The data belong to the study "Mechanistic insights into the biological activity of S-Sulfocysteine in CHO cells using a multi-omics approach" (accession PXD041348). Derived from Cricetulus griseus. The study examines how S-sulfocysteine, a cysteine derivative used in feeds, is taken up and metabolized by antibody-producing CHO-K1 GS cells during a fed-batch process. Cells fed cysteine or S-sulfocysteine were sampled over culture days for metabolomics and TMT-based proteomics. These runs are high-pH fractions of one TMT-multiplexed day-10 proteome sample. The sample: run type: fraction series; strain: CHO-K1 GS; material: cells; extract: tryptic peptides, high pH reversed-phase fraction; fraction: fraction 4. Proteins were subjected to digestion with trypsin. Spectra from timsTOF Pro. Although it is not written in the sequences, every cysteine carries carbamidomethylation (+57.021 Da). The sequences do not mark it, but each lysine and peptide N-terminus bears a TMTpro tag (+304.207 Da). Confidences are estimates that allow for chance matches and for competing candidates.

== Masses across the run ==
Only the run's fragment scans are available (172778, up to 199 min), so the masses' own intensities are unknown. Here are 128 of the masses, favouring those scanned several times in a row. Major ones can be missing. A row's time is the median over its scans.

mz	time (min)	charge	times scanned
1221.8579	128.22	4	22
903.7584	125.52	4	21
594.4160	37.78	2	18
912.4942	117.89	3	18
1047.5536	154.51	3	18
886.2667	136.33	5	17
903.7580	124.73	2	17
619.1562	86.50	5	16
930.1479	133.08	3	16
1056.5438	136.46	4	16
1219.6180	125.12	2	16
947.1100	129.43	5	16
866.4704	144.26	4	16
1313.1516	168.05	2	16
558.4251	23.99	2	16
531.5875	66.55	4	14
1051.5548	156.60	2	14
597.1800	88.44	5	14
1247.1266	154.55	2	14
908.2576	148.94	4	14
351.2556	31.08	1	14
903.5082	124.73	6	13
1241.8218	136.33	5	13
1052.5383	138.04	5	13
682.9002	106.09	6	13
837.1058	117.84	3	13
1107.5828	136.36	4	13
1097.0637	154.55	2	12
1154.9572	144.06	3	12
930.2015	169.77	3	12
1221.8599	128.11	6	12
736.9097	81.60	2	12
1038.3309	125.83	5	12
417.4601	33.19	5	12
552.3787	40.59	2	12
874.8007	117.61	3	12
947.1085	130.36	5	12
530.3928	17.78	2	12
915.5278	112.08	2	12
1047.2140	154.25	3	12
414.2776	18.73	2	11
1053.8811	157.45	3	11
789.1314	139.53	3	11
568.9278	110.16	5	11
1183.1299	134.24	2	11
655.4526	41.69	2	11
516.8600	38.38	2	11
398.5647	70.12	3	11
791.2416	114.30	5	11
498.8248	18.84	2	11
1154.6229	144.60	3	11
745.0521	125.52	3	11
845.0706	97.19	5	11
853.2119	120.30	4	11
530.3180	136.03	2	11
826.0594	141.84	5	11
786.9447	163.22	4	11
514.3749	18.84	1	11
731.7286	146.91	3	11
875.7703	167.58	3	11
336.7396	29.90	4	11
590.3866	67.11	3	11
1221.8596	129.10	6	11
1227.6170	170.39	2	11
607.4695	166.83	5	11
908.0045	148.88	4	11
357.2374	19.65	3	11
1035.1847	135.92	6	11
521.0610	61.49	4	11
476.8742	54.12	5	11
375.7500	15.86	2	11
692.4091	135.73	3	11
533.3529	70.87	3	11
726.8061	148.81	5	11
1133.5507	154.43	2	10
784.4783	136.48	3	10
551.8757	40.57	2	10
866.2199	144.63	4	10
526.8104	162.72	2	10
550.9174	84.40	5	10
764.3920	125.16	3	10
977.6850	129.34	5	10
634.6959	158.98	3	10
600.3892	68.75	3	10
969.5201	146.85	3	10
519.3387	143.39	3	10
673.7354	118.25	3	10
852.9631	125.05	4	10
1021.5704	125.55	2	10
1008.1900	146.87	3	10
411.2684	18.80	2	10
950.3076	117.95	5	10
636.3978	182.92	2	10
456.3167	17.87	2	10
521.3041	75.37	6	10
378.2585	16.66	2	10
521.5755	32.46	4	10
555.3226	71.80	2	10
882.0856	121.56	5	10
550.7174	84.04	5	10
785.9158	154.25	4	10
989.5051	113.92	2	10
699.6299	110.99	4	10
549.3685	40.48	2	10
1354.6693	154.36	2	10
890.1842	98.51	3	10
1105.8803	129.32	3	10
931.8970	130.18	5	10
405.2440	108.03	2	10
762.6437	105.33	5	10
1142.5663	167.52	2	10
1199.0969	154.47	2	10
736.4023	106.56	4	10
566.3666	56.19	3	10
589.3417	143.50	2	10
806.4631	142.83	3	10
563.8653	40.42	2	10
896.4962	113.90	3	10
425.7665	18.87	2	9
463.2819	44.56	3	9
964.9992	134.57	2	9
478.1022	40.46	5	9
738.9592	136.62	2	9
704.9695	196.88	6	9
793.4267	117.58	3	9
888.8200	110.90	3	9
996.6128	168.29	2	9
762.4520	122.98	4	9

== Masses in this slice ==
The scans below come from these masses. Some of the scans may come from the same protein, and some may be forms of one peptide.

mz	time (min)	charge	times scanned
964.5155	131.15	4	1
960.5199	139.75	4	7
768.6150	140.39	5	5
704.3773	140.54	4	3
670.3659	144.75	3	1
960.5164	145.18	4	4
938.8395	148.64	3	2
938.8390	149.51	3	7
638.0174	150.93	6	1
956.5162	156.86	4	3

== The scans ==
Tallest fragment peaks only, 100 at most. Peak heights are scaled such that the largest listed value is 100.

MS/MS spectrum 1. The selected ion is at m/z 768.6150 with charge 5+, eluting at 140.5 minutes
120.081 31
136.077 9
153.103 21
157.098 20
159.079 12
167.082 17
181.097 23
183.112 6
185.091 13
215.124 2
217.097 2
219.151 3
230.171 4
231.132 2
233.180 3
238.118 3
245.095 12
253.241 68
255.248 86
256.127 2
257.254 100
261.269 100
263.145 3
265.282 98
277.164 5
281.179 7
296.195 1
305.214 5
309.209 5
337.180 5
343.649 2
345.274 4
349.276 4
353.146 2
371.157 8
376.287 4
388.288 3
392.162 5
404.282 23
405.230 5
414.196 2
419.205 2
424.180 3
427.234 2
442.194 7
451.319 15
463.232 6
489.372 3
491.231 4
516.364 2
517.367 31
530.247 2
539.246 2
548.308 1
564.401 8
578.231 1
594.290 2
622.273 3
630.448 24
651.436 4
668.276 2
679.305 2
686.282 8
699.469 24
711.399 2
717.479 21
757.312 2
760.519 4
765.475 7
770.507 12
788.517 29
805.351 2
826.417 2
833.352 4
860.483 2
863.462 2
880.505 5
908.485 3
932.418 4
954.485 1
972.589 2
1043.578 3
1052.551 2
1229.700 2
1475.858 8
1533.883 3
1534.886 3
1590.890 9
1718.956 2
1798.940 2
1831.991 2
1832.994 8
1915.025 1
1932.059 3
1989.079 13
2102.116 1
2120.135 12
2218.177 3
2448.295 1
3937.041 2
Rank 1: VIISAPSADAPM(ox)FVMGVNQDKYDNSLK 95%
Source protein: Glyceraldehyde-3-phosphate dehydrogenase (GAPDH, P17244)
Fragment matches: 451.319: y1; 564.401: y2; 651.436: y3; 765.475: y4; 880.505: y5; 1475.858: y7; 1590.890: y8; 1718.956: y9; 1832.994: y10; 1932.059: y11; 1989.079: y12; 2120.135: y13; 404.282: b1; 517.367: b2; 630.448: b3; 717.479: b4; 788.517: b5; 1229.700: b10; 908.485: y10-NH3^2; 1915.025: y11-NH3; 2102.116: y13-H2O; 699.469: b4-H2O; 770.507: b5-H2O; 376.287: a1; 489.372: a2; 760.519: a5; 238.118: int. SAP-H2O; 256.127: int. SAP; 371.157: int. PSAD; 392.162: int. PM(ox)F; 442.194: int. PSADA; 491.231: int. PM(ox)FV; 539.246: int. PSADAP; 622.273: int. PM(ox)FVM; 711.399: int. DKY; 120.081: immonium F; 136.077: immonium Y; 305.214: intact tag

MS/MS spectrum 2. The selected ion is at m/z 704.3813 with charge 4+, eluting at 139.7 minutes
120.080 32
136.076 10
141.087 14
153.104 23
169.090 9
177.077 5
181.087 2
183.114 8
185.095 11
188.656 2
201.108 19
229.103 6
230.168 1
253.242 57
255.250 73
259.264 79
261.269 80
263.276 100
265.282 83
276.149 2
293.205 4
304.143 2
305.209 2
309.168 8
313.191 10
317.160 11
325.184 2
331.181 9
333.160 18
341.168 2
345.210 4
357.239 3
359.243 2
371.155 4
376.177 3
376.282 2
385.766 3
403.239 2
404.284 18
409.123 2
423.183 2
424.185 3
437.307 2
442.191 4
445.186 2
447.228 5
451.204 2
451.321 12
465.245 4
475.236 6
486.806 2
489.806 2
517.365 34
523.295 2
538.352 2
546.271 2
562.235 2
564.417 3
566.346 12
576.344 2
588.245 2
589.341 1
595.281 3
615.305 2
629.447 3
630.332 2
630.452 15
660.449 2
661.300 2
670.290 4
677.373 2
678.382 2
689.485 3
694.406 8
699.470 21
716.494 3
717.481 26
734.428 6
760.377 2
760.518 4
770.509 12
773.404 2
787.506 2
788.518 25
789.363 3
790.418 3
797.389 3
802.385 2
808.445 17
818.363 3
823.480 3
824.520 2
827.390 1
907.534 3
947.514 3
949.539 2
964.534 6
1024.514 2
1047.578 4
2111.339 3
Compared with scan 1, the neutral mass is about 1024.54 Da lighter. Recurring here: scan 1's b1, b2, b3, b4, b5 and y1. Shifted by that mass: scan 1's y8 to 566.346 (y2 here), y9 to 694.406 (y3 here), y10 to 808.445 (y4 here), y12 to 964.534 (y6 here).
Rank 1: VIISAPSADAPMFVM(ox)GVNQDK 55% or VIISAPSADAPM(ox)FVMGVNQDK 40%
The doubt is over which residue is modified.
Source protein: Glyceraldehyde-3-phosphate dehydrogenase (GAPDH, P17244)
Fragment matches, assuming the first: 451.321: y1; 566.346: y2; 694.406: y3; 808.445: y4; 964.534: y6; 404.284: b1; 517.365: b2; 630.452: b3; 717.481: b4; 788.518: b5; 677.373: y3-NH3; 947.514: y6-NH3; 1047.578: y7-CH4SO; 699.470: b4-H2O; 770.509: b5-H2O; 376.282: a1; 689.485: a4; 371.155: int. PSAD; 442.191: int. PSADA; 475.236: int. PMFV; 120.080: immonium F

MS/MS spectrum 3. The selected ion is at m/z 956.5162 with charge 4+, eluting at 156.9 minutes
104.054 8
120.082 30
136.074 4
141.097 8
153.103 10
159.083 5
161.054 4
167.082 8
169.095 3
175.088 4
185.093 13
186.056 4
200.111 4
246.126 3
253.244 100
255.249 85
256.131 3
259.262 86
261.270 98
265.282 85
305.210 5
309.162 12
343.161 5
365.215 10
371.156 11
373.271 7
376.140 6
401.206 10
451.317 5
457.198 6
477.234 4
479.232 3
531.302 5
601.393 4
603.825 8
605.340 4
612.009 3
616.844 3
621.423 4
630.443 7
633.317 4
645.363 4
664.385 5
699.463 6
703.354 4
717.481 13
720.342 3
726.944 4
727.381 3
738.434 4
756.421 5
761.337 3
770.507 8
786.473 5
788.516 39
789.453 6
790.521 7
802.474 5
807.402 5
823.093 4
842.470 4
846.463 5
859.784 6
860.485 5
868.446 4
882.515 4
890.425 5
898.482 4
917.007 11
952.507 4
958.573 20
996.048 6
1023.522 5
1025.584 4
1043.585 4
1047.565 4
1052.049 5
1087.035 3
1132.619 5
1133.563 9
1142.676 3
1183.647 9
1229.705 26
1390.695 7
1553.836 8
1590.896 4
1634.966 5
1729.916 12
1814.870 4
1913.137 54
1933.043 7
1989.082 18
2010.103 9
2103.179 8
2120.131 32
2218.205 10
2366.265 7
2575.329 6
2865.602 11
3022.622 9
Compared with scan 1, the neutral mass is about 16.00 Da lighter. The peaks in common include that scan's b3, b4, b5, b10, y1, y8, y12 and y13.
Rank 1: VIISAPSADAPMFVMGVNQDKYDNSLK 99%
Source protein: Glyceraldehyde-3-phosphate dehydrogenase (GAPDH, P17244)
Fragment matches: 451.317: y1; 1043.585: y6; 738.434: y7^2; 1590.896: y8; 917.007: y10^2; 1989.082: y12; 2120.131: y13; 2366.265: y15; 1183.647: y15^2; 1390.695: y19^2; 630.443: b3; 717.481: b4; 788.516: b5; 1229.705: b10; 1052.049: y13-NH3^2; 699.463: b4-H2O; 770.507: b5-H2O; 256.131: int. SAP; 343.161: int. SAPS; 371.156: int. PSAD; 104.054: immonium M; 120.082: immonium F; 136.074: immonium Y

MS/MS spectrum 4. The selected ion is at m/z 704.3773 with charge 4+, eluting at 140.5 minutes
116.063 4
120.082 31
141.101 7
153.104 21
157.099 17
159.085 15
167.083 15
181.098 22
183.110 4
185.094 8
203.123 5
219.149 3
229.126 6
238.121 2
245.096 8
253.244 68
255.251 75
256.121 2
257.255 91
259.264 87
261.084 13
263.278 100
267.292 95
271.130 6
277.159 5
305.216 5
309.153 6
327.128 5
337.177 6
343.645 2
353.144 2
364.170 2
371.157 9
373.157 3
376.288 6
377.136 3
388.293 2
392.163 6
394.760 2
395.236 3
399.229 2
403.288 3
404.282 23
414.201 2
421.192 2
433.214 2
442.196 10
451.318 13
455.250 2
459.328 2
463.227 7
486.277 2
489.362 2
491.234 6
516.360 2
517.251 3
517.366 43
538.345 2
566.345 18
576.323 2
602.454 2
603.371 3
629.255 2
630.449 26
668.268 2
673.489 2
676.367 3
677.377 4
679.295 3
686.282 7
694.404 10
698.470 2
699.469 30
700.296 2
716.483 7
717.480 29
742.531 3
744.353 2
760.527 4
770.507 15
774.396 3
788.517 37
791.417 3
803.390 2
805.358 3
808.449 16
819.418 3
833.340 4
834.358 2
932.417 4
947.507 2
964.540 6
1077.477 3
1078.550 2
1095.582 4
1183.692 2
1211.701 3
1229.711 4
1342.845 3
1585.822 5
Against scan 1, this peptide measures about 1024.56 Da lighter. The peaks in common include scan 1's b1, b2, b3, b4, b5, b10 and y1. Shifted by that mass: scan 1's y8 to 566.345 (y2 here), y9 to 694.404 (y3 here), y10 to 808.449 (y4 here), y12 to 964.540 (y6 here), y13 to 1095.582 (y7 here).
Rank 1: VIISAPSADAPM(ox)FVMGVNQDK 95%
Source protein: Glyceraldehyde-3-phosphate dehydrogenase (GAPDH, P17244)
Fragment matches: 451.318: y1; 566.345: y2; 694.404: y3; 808.449: y4; 964.540: y6; 1095.582: y7; 1585.822: y11; 404.282: b1; 517.366: b2; 630.449: b3; 717.480: b4; 788.517: b5; 1229.711: b10; 677.377: y3-NH3; 791.417: y4-NH3; 947.507: y6-NH3; 1078.550: y7-NH3; 699.469: b4-H2O; 770.507: b5-H2O; 1211.701: b10-H2O; 376.288: a1; 602.454: a3; 760.527: a5; 371.157: int. PSAD; 392.163: int. PM(ox)F; 491.234: int. PM(ox)FV; 679.295: int. PM(ox)FVMG; 120.082: immonium F; 305.216: intact tag

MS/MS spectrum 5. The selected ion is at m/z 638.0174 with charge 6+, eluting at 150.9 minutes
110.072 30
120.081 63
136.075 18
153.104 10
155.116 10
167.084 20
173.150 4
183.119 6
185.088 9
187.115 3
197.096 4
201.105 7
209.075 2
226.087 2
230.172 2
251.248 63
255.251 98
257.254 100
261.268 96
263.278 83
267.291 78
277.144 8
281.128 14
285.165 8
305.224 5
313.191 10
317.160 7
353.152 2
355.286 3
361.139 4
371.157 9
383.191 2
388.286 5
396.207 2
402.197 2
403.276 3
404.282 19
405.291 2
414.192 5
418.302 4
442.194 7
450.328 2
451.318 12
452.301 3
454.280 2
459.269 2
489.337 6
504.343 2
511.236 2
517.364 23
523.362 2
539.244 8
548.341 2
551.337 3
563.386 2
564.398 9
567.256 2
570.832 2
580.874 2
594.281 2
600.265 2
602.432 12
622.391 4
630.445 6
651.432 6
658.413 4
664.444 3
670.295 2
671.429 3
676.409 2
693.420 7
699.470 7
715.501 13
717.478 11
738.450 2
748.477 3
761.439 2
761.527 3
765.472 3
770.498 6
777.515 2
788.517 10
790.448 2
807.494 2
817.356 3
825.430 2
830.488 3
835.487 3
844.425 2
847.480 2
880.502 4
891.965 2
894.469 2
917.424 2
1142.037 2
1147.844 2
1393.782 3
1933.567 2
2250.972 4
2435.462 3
The same neutral mass as scan 3, at another charge, but 6 min earlier. Shared peaks include scan 3's b3, b4, b5 and y1.
Rank 1: VIISAPSADAPMFVMGVNQDKYDNSLK 90%
Source protein: Glyceraldehyde-3-phosphate dehydrogenase (GAPDH, P17244)
Fragment matches: 451.318: y1; 564.398: y2; 651.432: y3; 765.472: y4; 880.502: y5; 404.282: b1; 517.364: b2; 630.445: b3; 717.478: b4; 788.517: b5; 699.470: b4-H2O; 770.498: b5-H2O; 120.081: immonium F; 136.075: immonium Y

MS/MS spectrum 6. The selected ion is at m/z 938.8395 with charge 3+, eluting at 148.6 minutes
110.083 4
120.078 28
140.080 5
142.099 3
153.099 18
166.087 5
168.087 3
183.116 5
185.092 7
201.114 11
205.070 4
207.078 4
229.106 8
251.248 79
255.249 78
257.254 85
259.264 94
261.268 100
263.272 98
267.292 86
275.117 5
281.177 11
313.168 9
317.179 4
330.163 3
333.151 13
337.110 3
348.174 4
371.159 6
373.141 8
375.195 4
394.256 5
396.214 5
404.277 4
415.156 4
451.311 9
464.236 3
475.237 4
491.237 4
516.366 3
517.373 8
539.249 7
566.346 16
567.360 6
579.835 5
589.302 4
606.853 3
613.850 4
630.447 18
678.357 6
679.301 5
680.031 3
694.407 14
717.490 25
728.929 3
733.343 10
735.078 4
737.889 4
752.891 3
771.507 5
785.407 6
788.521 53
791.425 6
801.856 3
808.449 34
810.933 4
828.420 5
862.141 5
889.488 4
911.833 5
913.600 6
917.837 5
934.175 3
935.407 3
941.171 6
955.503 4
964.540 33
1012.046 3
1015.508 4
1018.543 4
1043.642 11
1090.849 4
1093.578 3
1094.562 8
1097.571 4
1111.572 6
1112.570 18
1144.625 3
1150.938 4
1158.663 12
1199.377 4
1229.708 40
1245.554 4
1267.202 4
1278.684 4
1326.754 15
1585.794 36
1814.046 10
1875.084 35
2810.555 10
The same neutral mass as scan 4, at another charge, but 8 min later. A modification may sit on another residue here, which would move the fragments between the two sites. Shared peaks include that scan's b5, b10, y1, y2, y3, y4, y6 and y11.
Rank 1: VIISAPSADAPMFVM(ox)GVNQDK 98%
Source protein: Glyceraldehyde-3-phosphate dehydrogenase (GAPDH, P17244)
Fragment matches: 451.311: y1; 566.346: y2; 694.407: y3; 808.449: y4; 964.540: y6; 1111.572: y7; 1585.794: y11; 404.277: b1; 517.373: b2; 630.447: b3; 717.490: b4; 788.521: b5; 1043.642: b8; 1158.663: b9; 1229.708: b10; 1326.754: b11; 791.425: y4-NH3; 396.214: y4-NH3^2; 1093.578: y7-H2O; 1094.562: y7-NH3; 371.159: int. PSAD; 475.237: int. PMFV; 539.249: int. PSADAP; 120.078: immonium F

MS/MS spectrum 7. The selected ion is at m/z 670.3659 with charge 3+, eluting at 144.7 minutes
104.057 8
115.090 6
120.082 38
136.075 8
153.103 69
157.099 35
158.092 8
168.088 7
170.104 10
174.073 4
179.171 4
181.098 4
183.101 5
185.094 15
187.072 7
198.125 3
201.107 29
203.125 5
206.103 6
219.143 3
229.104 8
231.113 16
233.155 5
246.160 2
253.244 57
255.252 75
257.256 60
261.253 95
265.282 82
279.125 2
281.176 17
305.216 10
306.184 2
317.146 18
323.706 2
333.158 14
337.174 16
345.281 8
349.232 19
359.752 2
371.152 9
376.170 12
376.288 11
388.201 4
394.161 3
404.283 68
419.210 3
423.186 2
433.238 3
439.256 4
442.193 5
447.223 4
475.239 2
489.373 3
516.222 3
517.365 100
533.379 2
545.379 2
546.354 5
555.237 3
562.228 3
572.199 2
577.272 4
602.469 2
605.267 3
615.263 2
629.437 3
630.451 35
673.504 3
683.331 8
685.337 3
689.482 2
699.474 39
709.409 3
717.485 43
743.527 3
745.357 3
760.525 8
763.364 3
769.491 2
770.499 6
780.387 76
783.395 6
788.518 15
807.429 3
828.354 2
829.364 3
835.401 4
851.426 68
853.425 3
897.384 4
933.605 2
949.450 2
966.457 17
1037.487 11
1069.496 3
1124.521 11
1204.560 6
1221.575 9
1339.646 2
Against scan 3, the neutral mass is about 1813.96 Da lighter. Shared peaks include scan 3's b3, b4 and b5.
Rank 1: VIISAPSADAPMFVMGV 70% or VILSAPSADAPMFVMGV 25%
Leucine and isoleucine cannot be told apart here.
Source protein: Glyceraldehyde-3-phosphate dehydrogenase (GAPDH, P17244)
Fragment matches, assuming the first: 683.331: y6; 780.387: y7; 851.426: y8; 966.457: y9; 1037.487: y10; 1124.521: y11; 1221.575: y12; 404.283: b1; 517.365: b2; 630.451: b3; 717.485: b4; 788.518: b5; 157.099: y2-H2O; 699.474: b4-H2O; 770.499: b5-H2O; 376.288: a1; 489.373: a2; 602.469: a3; 376.170: int. PMF; 442.193: int. PSADA; 475.239: int. PMFV; 120.082: immonium F; 305.216: intact tag

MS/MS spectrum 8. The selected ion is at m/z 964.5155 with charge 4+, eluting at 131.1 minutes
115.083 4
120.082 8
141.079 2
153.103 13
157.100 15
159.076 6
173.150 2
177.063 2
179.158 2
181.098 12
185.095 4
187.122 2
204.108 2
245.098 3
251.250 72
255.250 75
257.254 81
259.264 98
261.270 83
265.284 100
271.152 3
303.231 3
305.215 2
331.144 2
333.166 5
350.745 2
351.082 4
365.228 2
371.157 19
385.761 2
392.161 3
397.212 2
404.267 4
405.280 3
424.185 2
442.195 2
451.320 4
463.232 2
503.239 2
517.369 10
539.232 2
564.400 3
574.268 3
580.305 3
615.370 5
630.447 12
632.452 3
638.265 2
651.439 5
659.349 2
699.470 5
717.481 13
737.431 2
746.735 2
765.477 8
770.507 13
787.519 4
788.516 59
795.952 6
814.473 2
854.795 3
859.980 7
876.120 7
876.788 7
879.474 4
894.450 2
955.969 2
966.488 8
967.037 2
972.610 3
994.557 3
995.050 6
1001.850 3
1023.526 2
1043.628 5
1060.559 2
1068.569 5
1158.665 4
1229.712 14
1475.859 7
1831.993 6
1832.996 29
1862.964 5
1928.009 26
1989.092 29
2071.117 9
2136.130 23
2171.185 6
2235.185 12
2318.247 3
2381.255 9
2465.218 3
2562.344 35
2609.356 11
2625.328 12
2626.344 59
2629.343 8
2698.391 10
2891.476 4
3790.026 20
Relative to scan 1, the neutral mass is about 15.99 Da heavier. Shared peaks include that scan's b10, y1, y2, y3, y4, y7, y10 and y12. Moved by the same mass: scan 1's y13 to 2136.130.
Rank 1: VIISAPSADAPM(ox)FVM(ox)GVNQDKYDNSLK 99%
Source protein: Glyceraldehyde-3-phosphate dehydrogenase (GAPDH, P17244)
Fragment matches: 451.320: y1; 564.400: y2; 651.439: y3; 765.477: y4; 1475.859: y7; 795.952: y8^2; 859.980: y9^2; 1832.996: y10; 1989.092: y12; 995.050: y12^2; 2136.130: y13; 1068.569: y13^2; 2235.185: y14; 2626.344: y17; 876.120: y17^3; 517.369: b2; 630.447: b3; 717.481: b4; 788.516: b5; 972.610: b7; 1043.628: b8; 1158.665: b9; 1229.712: b10; 2171.185: y14-CH4SO; 2318.247: y15-CH4SO; 2562.344: y17-CH4SO; 2609.356: y17-NH3; 699.470: b4-H2O; 770.507: b5-H2O; 371.157: int. PSAD; 392.161: int. PM(ox)F; 442.195: int. PSADA; 638.265: int. PM(ox)FVM(ox); 120.082: immonium F; 305.215: intact tag

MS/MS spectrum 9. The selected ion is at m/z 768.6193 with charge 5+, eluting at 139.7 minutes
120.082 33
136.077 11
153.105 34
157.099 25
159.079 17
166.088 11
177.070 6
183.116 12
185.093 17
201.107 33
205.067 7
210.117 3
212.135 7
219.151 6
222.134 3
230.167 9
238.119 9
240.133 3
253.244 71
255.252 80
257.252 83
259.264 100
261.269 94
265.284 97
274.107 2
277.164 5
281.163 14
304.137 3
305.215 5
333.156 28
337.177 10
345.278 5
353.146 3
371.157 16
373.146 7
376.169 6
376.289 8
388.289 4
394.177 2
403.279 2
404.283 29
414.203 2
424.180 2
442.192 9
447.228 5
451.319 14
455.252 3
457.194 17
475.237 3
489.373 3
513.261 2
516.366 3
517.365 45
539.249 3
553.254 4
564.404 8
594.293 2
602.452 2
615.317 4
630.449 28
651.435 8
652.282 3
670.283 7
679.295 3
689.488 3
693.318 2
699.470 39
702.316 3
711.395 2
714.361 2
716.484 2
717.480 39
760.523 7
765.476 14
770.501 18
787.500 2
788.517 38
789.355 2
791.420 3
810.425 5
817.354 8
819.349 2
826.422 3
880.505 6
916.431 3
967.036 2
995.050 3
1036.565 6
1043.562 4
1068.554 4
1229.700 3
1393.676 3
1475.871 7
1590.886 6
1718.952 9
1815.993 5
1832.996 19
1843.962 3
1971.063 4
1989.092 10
Same precursor as scan 1. A modification may sit on another residue here, which would move the fragments between the two sites. Shared peaks include that scan's y3, y4, y5, y7, y8, y9, y10 and y12.
Rank 1: VIISAPSADAPMFVM(ox)GVNQDKYDNSLK 80% or VIISAPSADAPM(ox)FVMGVNQDKYDNSLK 20%
The doubt is over which residue is modified.
Source protein: Glyceraldehyde-3-phosphate dehydrogenase (GAPDH, P17244)
Fragment matches, assuming the first: 451.319: y1; 564.404: y2; 651.435: y3; 765.476: y4; 880.505: y5; 1043.562: y6; 1475.871: y7; 1590.886: y8; 1718.952: y9; 1832.996: y10; 1989.092: y12; 995.050: y12^2; 1068.554: y13^2; 404.283: b1; 517.365: b2; 630.449: b3; 717.480: b4; 788.517: b5; 1229.700: b10; 1971.063: y12-H2O; 1036.565: y13-CH4SO^2; 699.470: b4-H2O; 770.501: b5-H2O; 376.289: a1; 489.373: a2; 602.452: a3; 689.488: a4; 760.523: a5; 371.157: int. PSAD; 376.169: int. PMF; 394.177: int. FVM(ox); 442.192: int. PSADA; 475.237: int. PMFV; 679.295: int. PMFVM(ox)G; 711.395: int. DKY; 826.422: int. DKYD; 120.082: immonium F; 136.077: immonium Y; 305.215: intact tag

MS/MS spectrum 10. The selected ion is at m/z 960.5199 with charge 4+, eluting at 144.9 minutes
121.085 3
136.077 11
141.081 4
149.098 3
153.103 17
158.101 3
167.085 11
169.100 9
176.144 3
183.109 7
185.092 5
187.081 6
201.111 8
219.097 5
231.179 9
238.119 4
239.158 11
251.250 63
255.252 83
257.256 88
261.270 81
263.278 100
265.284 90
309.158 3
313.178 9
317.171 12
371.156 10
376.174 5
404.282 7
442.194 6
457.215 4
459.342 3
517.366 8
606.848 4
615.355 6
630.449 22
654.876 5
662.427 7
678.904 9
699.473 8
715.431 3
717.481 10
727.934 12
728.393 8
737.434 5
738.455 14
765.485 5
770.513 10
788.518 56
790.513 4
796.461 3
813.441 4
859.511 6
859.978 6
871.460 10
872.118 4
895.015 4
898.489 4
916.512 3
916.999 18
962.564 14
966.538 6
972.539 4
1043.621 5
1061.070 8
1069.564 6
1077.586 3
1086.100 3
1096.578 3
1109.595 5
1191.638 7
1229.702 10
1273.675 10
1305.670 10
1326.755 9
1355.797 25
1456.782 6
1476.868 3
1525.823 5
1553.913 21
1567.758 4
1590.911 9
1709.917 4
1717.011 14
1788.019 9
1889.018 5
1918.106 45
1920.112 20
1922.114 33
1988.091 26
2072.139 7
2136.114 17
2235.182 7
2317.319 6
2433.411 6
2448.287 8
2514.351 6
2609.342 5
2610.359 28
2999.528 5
The same neutral mass as scan 1, in a different charge state, but 4 min later. A modification may sit on another residue here, which would move the fragments between the two sites. Recurring here: that scan's b1, b2, b3, b4, b5, b10, y4 and y8.
Rank 1: VIISAPSADAPMFVM(ox)GVNQDKYDNSLK 98%
Source protein: Glyceraldehyde-3-phosphate dehydrogenase (GAPDH, P17244)
Fragment matches: 765.485: y4; 1590.911: y8; 859.978: y9^2; 916.999: y10^2; 966.538: y11^2; 2136.114: y13; 2235.182: y14; 1191.638: y15^2; 2610.359: y17; 1305.670: y17^2; 404.282: b1; 517.366: b2; 630.449: b3; 717.481: b4; 788.518: b5; 1229.702: b10; 1326.755: b11; 1109.595: y14-NH3^2; 1273.675: y17-CH4SO^2; 699.473: b4-H2O; 770.513: b5-H2O; 136.077: immonium Y

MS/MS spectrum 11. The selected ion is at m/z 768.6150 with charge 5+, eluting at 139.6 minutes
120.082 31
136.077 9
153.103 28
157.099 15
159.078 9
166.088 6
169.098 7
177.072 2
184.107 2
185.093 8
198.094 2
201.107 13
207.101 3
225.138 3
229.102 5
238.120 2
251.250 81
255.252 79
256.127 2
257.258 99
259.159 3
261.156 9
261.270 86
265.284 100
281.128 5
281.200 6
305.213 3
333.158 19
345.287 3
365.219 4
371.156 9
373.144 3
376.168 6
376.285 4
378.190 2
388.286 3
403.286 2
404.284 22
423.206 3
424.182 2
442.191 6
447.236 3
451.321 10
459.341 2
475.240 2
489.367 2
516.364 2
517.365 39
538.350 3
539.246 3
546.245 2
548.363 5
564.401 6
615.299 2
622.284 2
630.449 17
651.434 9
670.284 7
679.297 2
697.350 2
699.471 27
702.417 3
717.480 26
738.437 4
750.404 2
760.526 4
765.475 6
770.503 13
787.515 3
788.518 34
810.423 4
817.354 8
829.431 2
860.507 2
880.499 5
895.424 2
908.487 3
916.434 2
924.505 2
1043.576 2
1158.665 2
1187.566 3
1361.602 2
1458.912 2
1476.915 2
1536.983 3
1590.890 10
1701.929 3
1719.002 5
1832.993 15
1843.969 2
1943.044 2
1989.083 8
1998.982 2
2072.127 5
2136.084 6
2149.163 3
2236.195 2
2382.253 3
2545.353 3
Same precursor as scan 1. A modification may sit on another residue here, which would move the fragments between the two sites. Shared peaks include scan 1's y1, y2, y3, y4, y5, y8, y10 and y12.
Rank 1: VIISAPSADAPMFVM(ox)GVNQDKYDNSLK 95%
Source protein: Glyceraldehyde-3-phosphate dehydrogenase (GAPDH, P17244)
Fragment matches: 451.321: y1; 564.401: y2; 651.434: y3; 765.475: y4; 880.499: y5; 738.437: y7^2; 1590.890: y8; 1832.993: y10; 1989.083: y12; 2382.253: y15; 404.284: b1; 517.365: b2; 630.449: b3; 717.480: b4; 788.518: b5; 1158.665: b9; 1701.929: y9-NH3; 908.487: y10-NH3^2; 2072.127: y13-CH4SO; 699.471: b4-H2O; 770.503: b5-H2O; 1943.044: b17-CH4SO; 376.285: a1; 489.367: a2; 760.526: a5; 238.120: int. SAP-H2O; 256.127: int. SAP; 371.156: int. PSAD; 376.168: int. PMF; 442.191: int. PSADA; 539.246: int. PSADAP; 120.082: immonium F; 136.077: immonium Y; 305.213: intact tag

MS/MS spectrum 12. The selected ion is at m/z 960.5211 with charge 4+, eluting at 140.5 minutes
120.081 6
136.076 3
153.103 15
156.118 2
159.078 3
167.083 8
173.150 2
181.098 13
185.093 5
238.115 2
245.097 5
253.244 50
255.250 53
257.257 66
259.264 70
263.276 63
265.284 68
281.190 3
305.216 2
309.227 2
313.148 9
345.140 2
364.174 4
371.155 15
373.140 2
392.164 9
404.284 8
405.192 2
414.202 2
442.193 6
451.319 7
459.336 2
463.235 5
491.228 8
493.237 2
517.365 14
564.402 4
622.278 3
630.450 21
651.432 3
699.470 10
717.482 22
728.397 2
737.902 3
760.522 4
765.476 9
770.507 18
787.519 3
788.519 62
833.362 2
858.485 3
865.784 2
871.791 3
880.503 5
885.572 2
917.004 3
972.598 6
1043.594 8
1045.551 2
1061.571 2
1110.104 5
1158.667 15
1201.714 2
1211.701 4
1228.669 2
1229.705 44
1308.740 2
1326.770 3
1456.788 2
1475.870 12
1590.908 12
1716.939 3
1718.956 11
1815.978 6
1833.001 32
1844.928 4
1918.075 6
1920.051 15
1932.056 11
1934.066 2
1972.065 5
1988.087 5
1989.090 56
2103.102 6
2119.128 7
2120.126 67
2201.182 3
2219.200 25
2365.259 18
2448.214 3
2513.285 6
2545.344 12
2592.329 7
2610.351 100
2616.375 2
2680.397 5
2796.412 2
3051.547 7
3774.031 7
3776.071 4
The same precursor as scan 10, but 4 min earlier. A modification may sit on another residue here, which would move the fragments between the two sites. Recurring here: scan 10's b4, b5, b10, b11, y4, y8, y10^2 and y17.
Rank 1: VIISAPSADAPM(ox)FVMGVNQDKYDNSLK 98%
Source protein: Glyceraldehyde-3-phosphate dehydrogenase (GAPDH, P17244)
Fragment matches: 451.319: y1; 564.402: y2; 651.432: y3; 765.476: y4; 880.503: y5; 1475.870: y7; 1590.908: y8; 1718.956: y9; 1833.001: y10; 917.004: y10^2; 1932.056: y11; 1989.090: y12; 2120.126: y13; 2219.200: y14; 1110.104: y14^2; 2513.285: y16; 2610.351: y17; 2796.412: y19; 3051.547: y22; 404.284: b1; 517.365: b2; 630.450: b3; 717.482: b4; 788.519: b5; 885.572: b6; 972.598: b7; 1158.667: b9; 1229.705: b10; 1326.770: b11; 1815.978: y10-NH3; 1972.065: y12-NH3; 2201.182: y14-H2O; 2592.329: y17-H2O; 699.470: b4-H2O; 770.507: b5-H2O; 1211.701: b10-H2O; 1308.740: b11-H2O; 2103.102: b18-H2O; 760.522: a5; 1201.714: a10; 159.078: int. SA; 167.083: int. PS-H2O; 185.093: int. PS; 245.097: int. PM(ox); 345.140: int. SADA; 371.155: int. PSAD; 392.164: int. PM(ox)F; 442.193: int. PSADA; 491.228: int. PM(ox)FV; 120.081: immonium F; 136.076: immonium Y; 305.216: intact tag

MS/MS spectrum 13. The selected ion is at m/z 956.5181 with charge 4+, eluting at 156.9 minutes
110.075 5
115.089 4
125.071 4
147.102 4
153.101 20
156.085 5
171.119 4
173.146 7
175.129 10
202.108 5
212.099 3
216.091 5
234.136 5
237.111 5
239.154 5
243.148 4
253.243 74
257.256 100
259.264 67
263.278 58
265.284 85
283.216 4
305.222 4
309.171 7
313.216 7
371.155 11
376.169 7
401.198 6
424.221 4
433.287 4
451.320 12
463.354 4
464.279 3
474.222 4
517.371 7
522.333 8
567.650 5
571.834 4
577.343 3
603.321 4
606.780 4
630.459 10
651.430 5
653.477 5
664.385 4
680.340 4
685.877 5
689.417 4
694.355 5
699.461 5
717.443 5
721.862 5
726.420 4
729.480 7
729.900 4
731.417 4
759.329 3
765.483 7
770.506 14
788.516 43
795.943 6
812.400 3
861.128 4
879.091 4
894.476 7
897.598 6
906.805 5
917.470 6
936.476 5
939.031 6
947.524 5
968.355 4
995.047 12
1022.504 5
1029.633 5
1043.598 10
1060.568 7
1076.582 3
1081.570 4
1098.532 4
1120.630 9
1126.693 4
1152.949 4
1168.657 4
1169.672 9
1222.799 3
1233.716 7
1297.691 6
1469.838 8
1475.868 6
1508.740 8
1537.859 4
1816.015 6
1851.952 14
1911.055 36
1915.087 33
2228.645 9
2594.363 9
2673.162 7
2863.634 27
The same neutral mass as scan 5, at another charge, but 6 min later. Recurring here: scan 5's b2, b3, b5, y1, y3 and y4.
Rank 1: VIISAPSADAPMFVMGVNQDKYDNSLK 90%
Source protein: Glyceraldehyde-3-phosphate dehydrogenase (GAPDH, P17244)
Fragment matches: 451.320: y1; 651.430: y3; 765.483: y4; 1475.868: y7; 795.943: y8^2; 995.047: y12^2; 1060.568: y13^2; 2594.363: y17; 1297.691: y17^2; 517.371: b2; 630.459: b3; 788.516: b5; 699.461: b4-H2O; 770.506: b5-H2O

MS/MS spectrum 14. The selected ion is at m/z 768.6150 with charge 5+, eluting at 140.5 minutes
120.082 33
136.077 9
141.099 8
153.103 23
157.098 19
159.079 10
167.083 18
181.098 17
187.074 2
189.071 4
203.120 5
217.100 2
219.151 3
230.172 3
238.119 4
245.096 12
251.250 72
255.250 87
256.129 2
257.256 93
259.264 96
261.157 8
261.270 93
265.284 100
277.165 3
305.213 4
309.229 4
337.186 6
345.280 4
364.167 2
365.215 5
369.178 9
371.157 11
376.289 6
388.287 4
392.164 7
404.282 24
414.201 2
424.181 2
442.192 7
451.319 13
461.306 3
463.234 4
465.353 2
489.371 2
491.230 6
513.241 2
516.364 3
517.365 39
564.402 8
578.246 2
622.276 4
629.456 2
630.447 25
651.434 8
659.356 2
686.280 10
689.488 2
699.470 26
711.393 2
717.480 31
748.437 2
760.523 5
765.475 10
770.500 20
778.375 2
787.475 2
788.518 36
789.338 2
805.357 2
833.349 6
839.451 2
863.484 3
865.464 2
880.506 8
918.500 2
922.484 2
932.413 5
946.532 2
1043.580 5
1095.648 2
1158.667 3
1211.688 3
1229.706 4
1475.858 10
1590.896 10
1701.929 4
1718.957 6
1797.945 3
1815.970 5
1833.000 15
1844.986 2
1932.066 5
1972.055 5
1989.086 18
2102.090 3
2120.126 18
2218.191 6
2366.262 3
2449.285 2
The same precursor as scan 1 and at about the same time. The peaks in common include scan 1's y5, y7, y8, y9, y10, y11, y12 and y13.
Rank 1: VIISAPSADAPM(ox)FVMGVNQDKYDNSLK 90% or VIISAPSADAPMFVM(ox)GVNQDKYDNSLK 5%
The doubt is over which residue is modified.
Source protein: Glyceraldehyde-3-phosphate dehydrogenase (GAPDH, P17244)
Fragment matches, assuming the first: 451.319: y1; 564.402: y2; 651.434: y3; 765.475: y4; 880.506: y5; 1475.858: y7; 1590.896: y8; 1718.957: y9; 1833.000: y10; 1932.066: y11; 1989.086: y12; 2120.126: y13; 2366.262: y15; 404.282: b1; 517.365: b2; 630.447: b3; 717.480: b4; 788.518: b5; 1158.667: b9; 1229.706: b10; 863.484: y5-NH3; 1815.970: y10-NH3; 1972.055: y12-NH3; 2449.285: y16-CH4SO; 699.470: b4-H2O; 770.500: b5-H2O; 1211.688: b10-H2O; 1701.929: b14-H2O; 376.289: a1; 489.371: a2; 689.488: a4; 760.523: a5; 238.119: int. SAP-H2O; 256.129: int. SAP; 371.157: int. PSAD; 392.164: int. PM(ox)F; 442.192: int. PSADA; 491.230: int. PM(ox)FV; 622.276: int. PM(ox)FVM; 711.393: int. DKY; 839.451: int. QDKY; 120.082: immonium F; 136.077: immonium Y; 305.213: intact tag

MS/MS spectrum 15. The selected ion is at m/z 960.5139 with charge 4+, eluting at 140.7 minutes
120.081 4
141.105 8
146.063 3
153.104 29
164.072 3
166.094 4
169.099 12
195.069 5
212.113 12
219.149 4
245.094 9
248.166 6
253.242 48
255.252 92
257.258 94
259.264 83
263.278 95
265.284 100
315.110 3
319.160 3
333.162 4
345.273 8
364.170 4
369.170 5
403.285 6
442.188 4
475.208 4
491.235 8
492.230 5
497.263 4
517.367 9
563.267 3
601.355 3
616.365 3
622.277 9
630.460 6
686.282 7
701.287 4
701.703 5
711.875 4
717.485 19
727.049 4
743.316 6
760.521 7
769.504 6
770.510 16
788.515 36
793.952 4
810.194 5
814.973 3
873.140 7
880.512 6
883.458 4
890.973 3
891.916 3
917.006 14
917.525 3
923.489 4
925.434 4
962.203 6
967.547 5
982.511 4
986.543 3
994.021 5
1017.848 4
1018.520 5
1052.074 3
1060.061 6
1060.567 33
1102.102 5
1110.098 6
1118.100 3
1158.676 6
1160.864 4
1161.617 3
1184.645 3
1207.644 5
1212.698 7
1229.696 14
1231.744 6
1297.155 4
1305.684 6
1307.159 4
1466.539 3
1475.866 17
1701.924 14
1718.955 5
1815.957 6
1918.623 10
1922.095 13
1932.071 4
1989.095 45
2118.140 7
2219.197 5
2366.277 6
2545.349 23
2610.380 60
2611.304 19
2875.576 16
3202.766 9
The same neutral mass as scan 1, in a different charge state and at about the same time. Shared peaks include that scan's b4, b5, b10, y5, y7, y9, y11 and y12.
Rank 1: VIISAPSADAPM(ox)FVMGVNQDKYDNSLK 95%
Source protein: Glyceraldehyde-3-phosphate dehydrogenase (GAPDH, P17244)
Fragment matches: 880.512: y5; 1475.866: y7; 1718.955: y9; 917.006: y10^2; 1932.071: y11; 1989.095: y12; 1060.567: y13^2; 2219.197: y14; 1110.098: y14^2; 2366.277: y15; 2610.380: y17; 1305.684: y17^2; 1017.848: y22^3; 517.367: b2; 630.460: b3; 717.485: b4; 788.515: b5; 1158.676: b9; 1229.696: b10; 1815.957: y10-NH3; 986.543: y12-NH3^2; 1052.074: y13-NH3^2; 1297.155: y17-NH3^2; 770.510: b5-H2O; 1701.924: b14-H2O; 760.521: a5; 491.235: int. PM(ox)FV; 622.277: int. PM(ox)FVM; 120.081: immonium F

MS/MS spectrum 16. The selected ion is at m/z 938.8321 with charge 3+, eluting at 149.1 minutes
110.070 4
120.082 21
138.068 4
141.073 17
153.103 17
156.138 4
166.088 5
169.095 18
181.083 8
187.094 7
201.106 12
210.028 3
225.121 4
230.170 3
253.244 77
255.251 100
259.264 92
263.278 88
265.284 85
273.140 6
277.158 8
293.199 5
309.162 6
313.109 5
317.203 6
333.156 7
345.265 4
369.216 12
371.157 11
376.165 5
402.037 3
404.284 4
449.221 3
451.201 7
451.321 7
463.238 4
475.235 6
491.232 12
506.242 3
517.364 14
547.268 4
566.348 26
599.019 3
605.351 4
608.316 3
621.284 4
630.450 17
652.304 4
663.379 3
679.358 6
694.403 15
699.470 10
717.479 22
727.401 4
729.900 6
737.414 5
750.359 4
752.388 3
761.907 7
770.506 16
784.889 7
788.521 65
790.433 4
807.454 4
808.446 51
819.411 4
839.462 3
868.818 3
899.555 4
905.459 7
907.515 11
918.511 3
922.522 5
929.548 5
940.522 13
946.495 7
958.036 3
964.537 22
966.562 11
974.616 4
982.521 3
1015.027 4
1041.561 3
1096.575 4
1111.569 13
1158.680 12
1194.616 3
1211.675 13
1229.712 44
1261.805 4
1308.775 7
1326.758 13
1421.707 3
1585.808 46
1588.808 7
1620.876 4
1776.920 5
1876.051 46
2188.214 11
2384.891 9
The same neutral mass as scan 4, at another charge, but 9 min later. A modification may sit on another residue here, which would move the fragments between the two sites. Recurring here: scan 4's b5, b10, y1, y2, y3, y4, y6 and y11.
Rank 1: VIISAPSADAPMFVM(ox)GVNQDK 99%
Source protein: Glyceraldehyde-3-phosphate dehydrogenase (GAPDH, P17244)
Fragment matches: 451.321: y1; 566.348: y2; 694.403: y3; 808.446: y4; 907.515: y5; 964.537: y6; 1111.569: y7; 679.358: y9^2; 1585.808: y11; 404.284: b1; 517.364: b2; 630.450: b3; 717.479: b4; 788.521: b5; 1158.680: b9; 1229.712: b10; 1326.758: b11; 790.433: y4-H2O; 784.889: y11-NH3^2; 699.470: b4-H2O; 770.506: b5-H2O; 1211.675: b10-H2O; 371.157: int. PSAD; 451.201: int. FVM(ox)G; 475.235: int. PMFV; 120.082: immonium F

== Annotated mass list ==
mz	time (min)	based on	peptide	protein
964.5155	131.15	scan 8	VIISAPSADAPM(ox)FVM(ox)GVNQDKYDNSLK	GAPDH
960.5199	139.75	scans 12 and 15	VIISAPSADAPM(ox)FVMGVNQDKYDNSLK	GAPDH
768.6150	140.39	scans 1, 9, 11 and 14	VIISAPSADAPMFVM(ox)GVNQDKYDNSLK	GAPDH
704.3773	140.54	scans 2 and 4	VIISAPSADAPM(ox)FVMGVNQDK	GAPDH
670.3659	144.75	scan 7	VIISAPSADAPMFVMGV (I or L uncertain)	GAPDH
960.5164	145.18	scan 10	VIISAPSADAPMFVM(ox)GVNQDKYDNSLK	GAPDH
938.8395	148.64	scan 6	VIISAPSADAPMFVM(ox)GVNQDK	GAPDH
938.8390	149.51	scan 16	VIISAPSADAPMFVM(ox)GVNQDK	GAPDH
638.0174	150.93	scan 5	VIISAPSADAPMFVMGVNQDKYDNSLK	GAPDH
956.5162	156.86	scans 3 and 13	VIISAPSADAPMFVMGVNQDKYDNSLK	GAPDH

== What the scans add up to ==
- Scans 1, 2, 3, 4, 5, 6, 7, 8, 9, 10, 11, 12, 13, 14, 15 and 16: 3 peptides of Glyceraldehyde-3-phosphate dehydrogenase (GAPDH, P17244). These scans cover residues 117-143 of its 333 residues.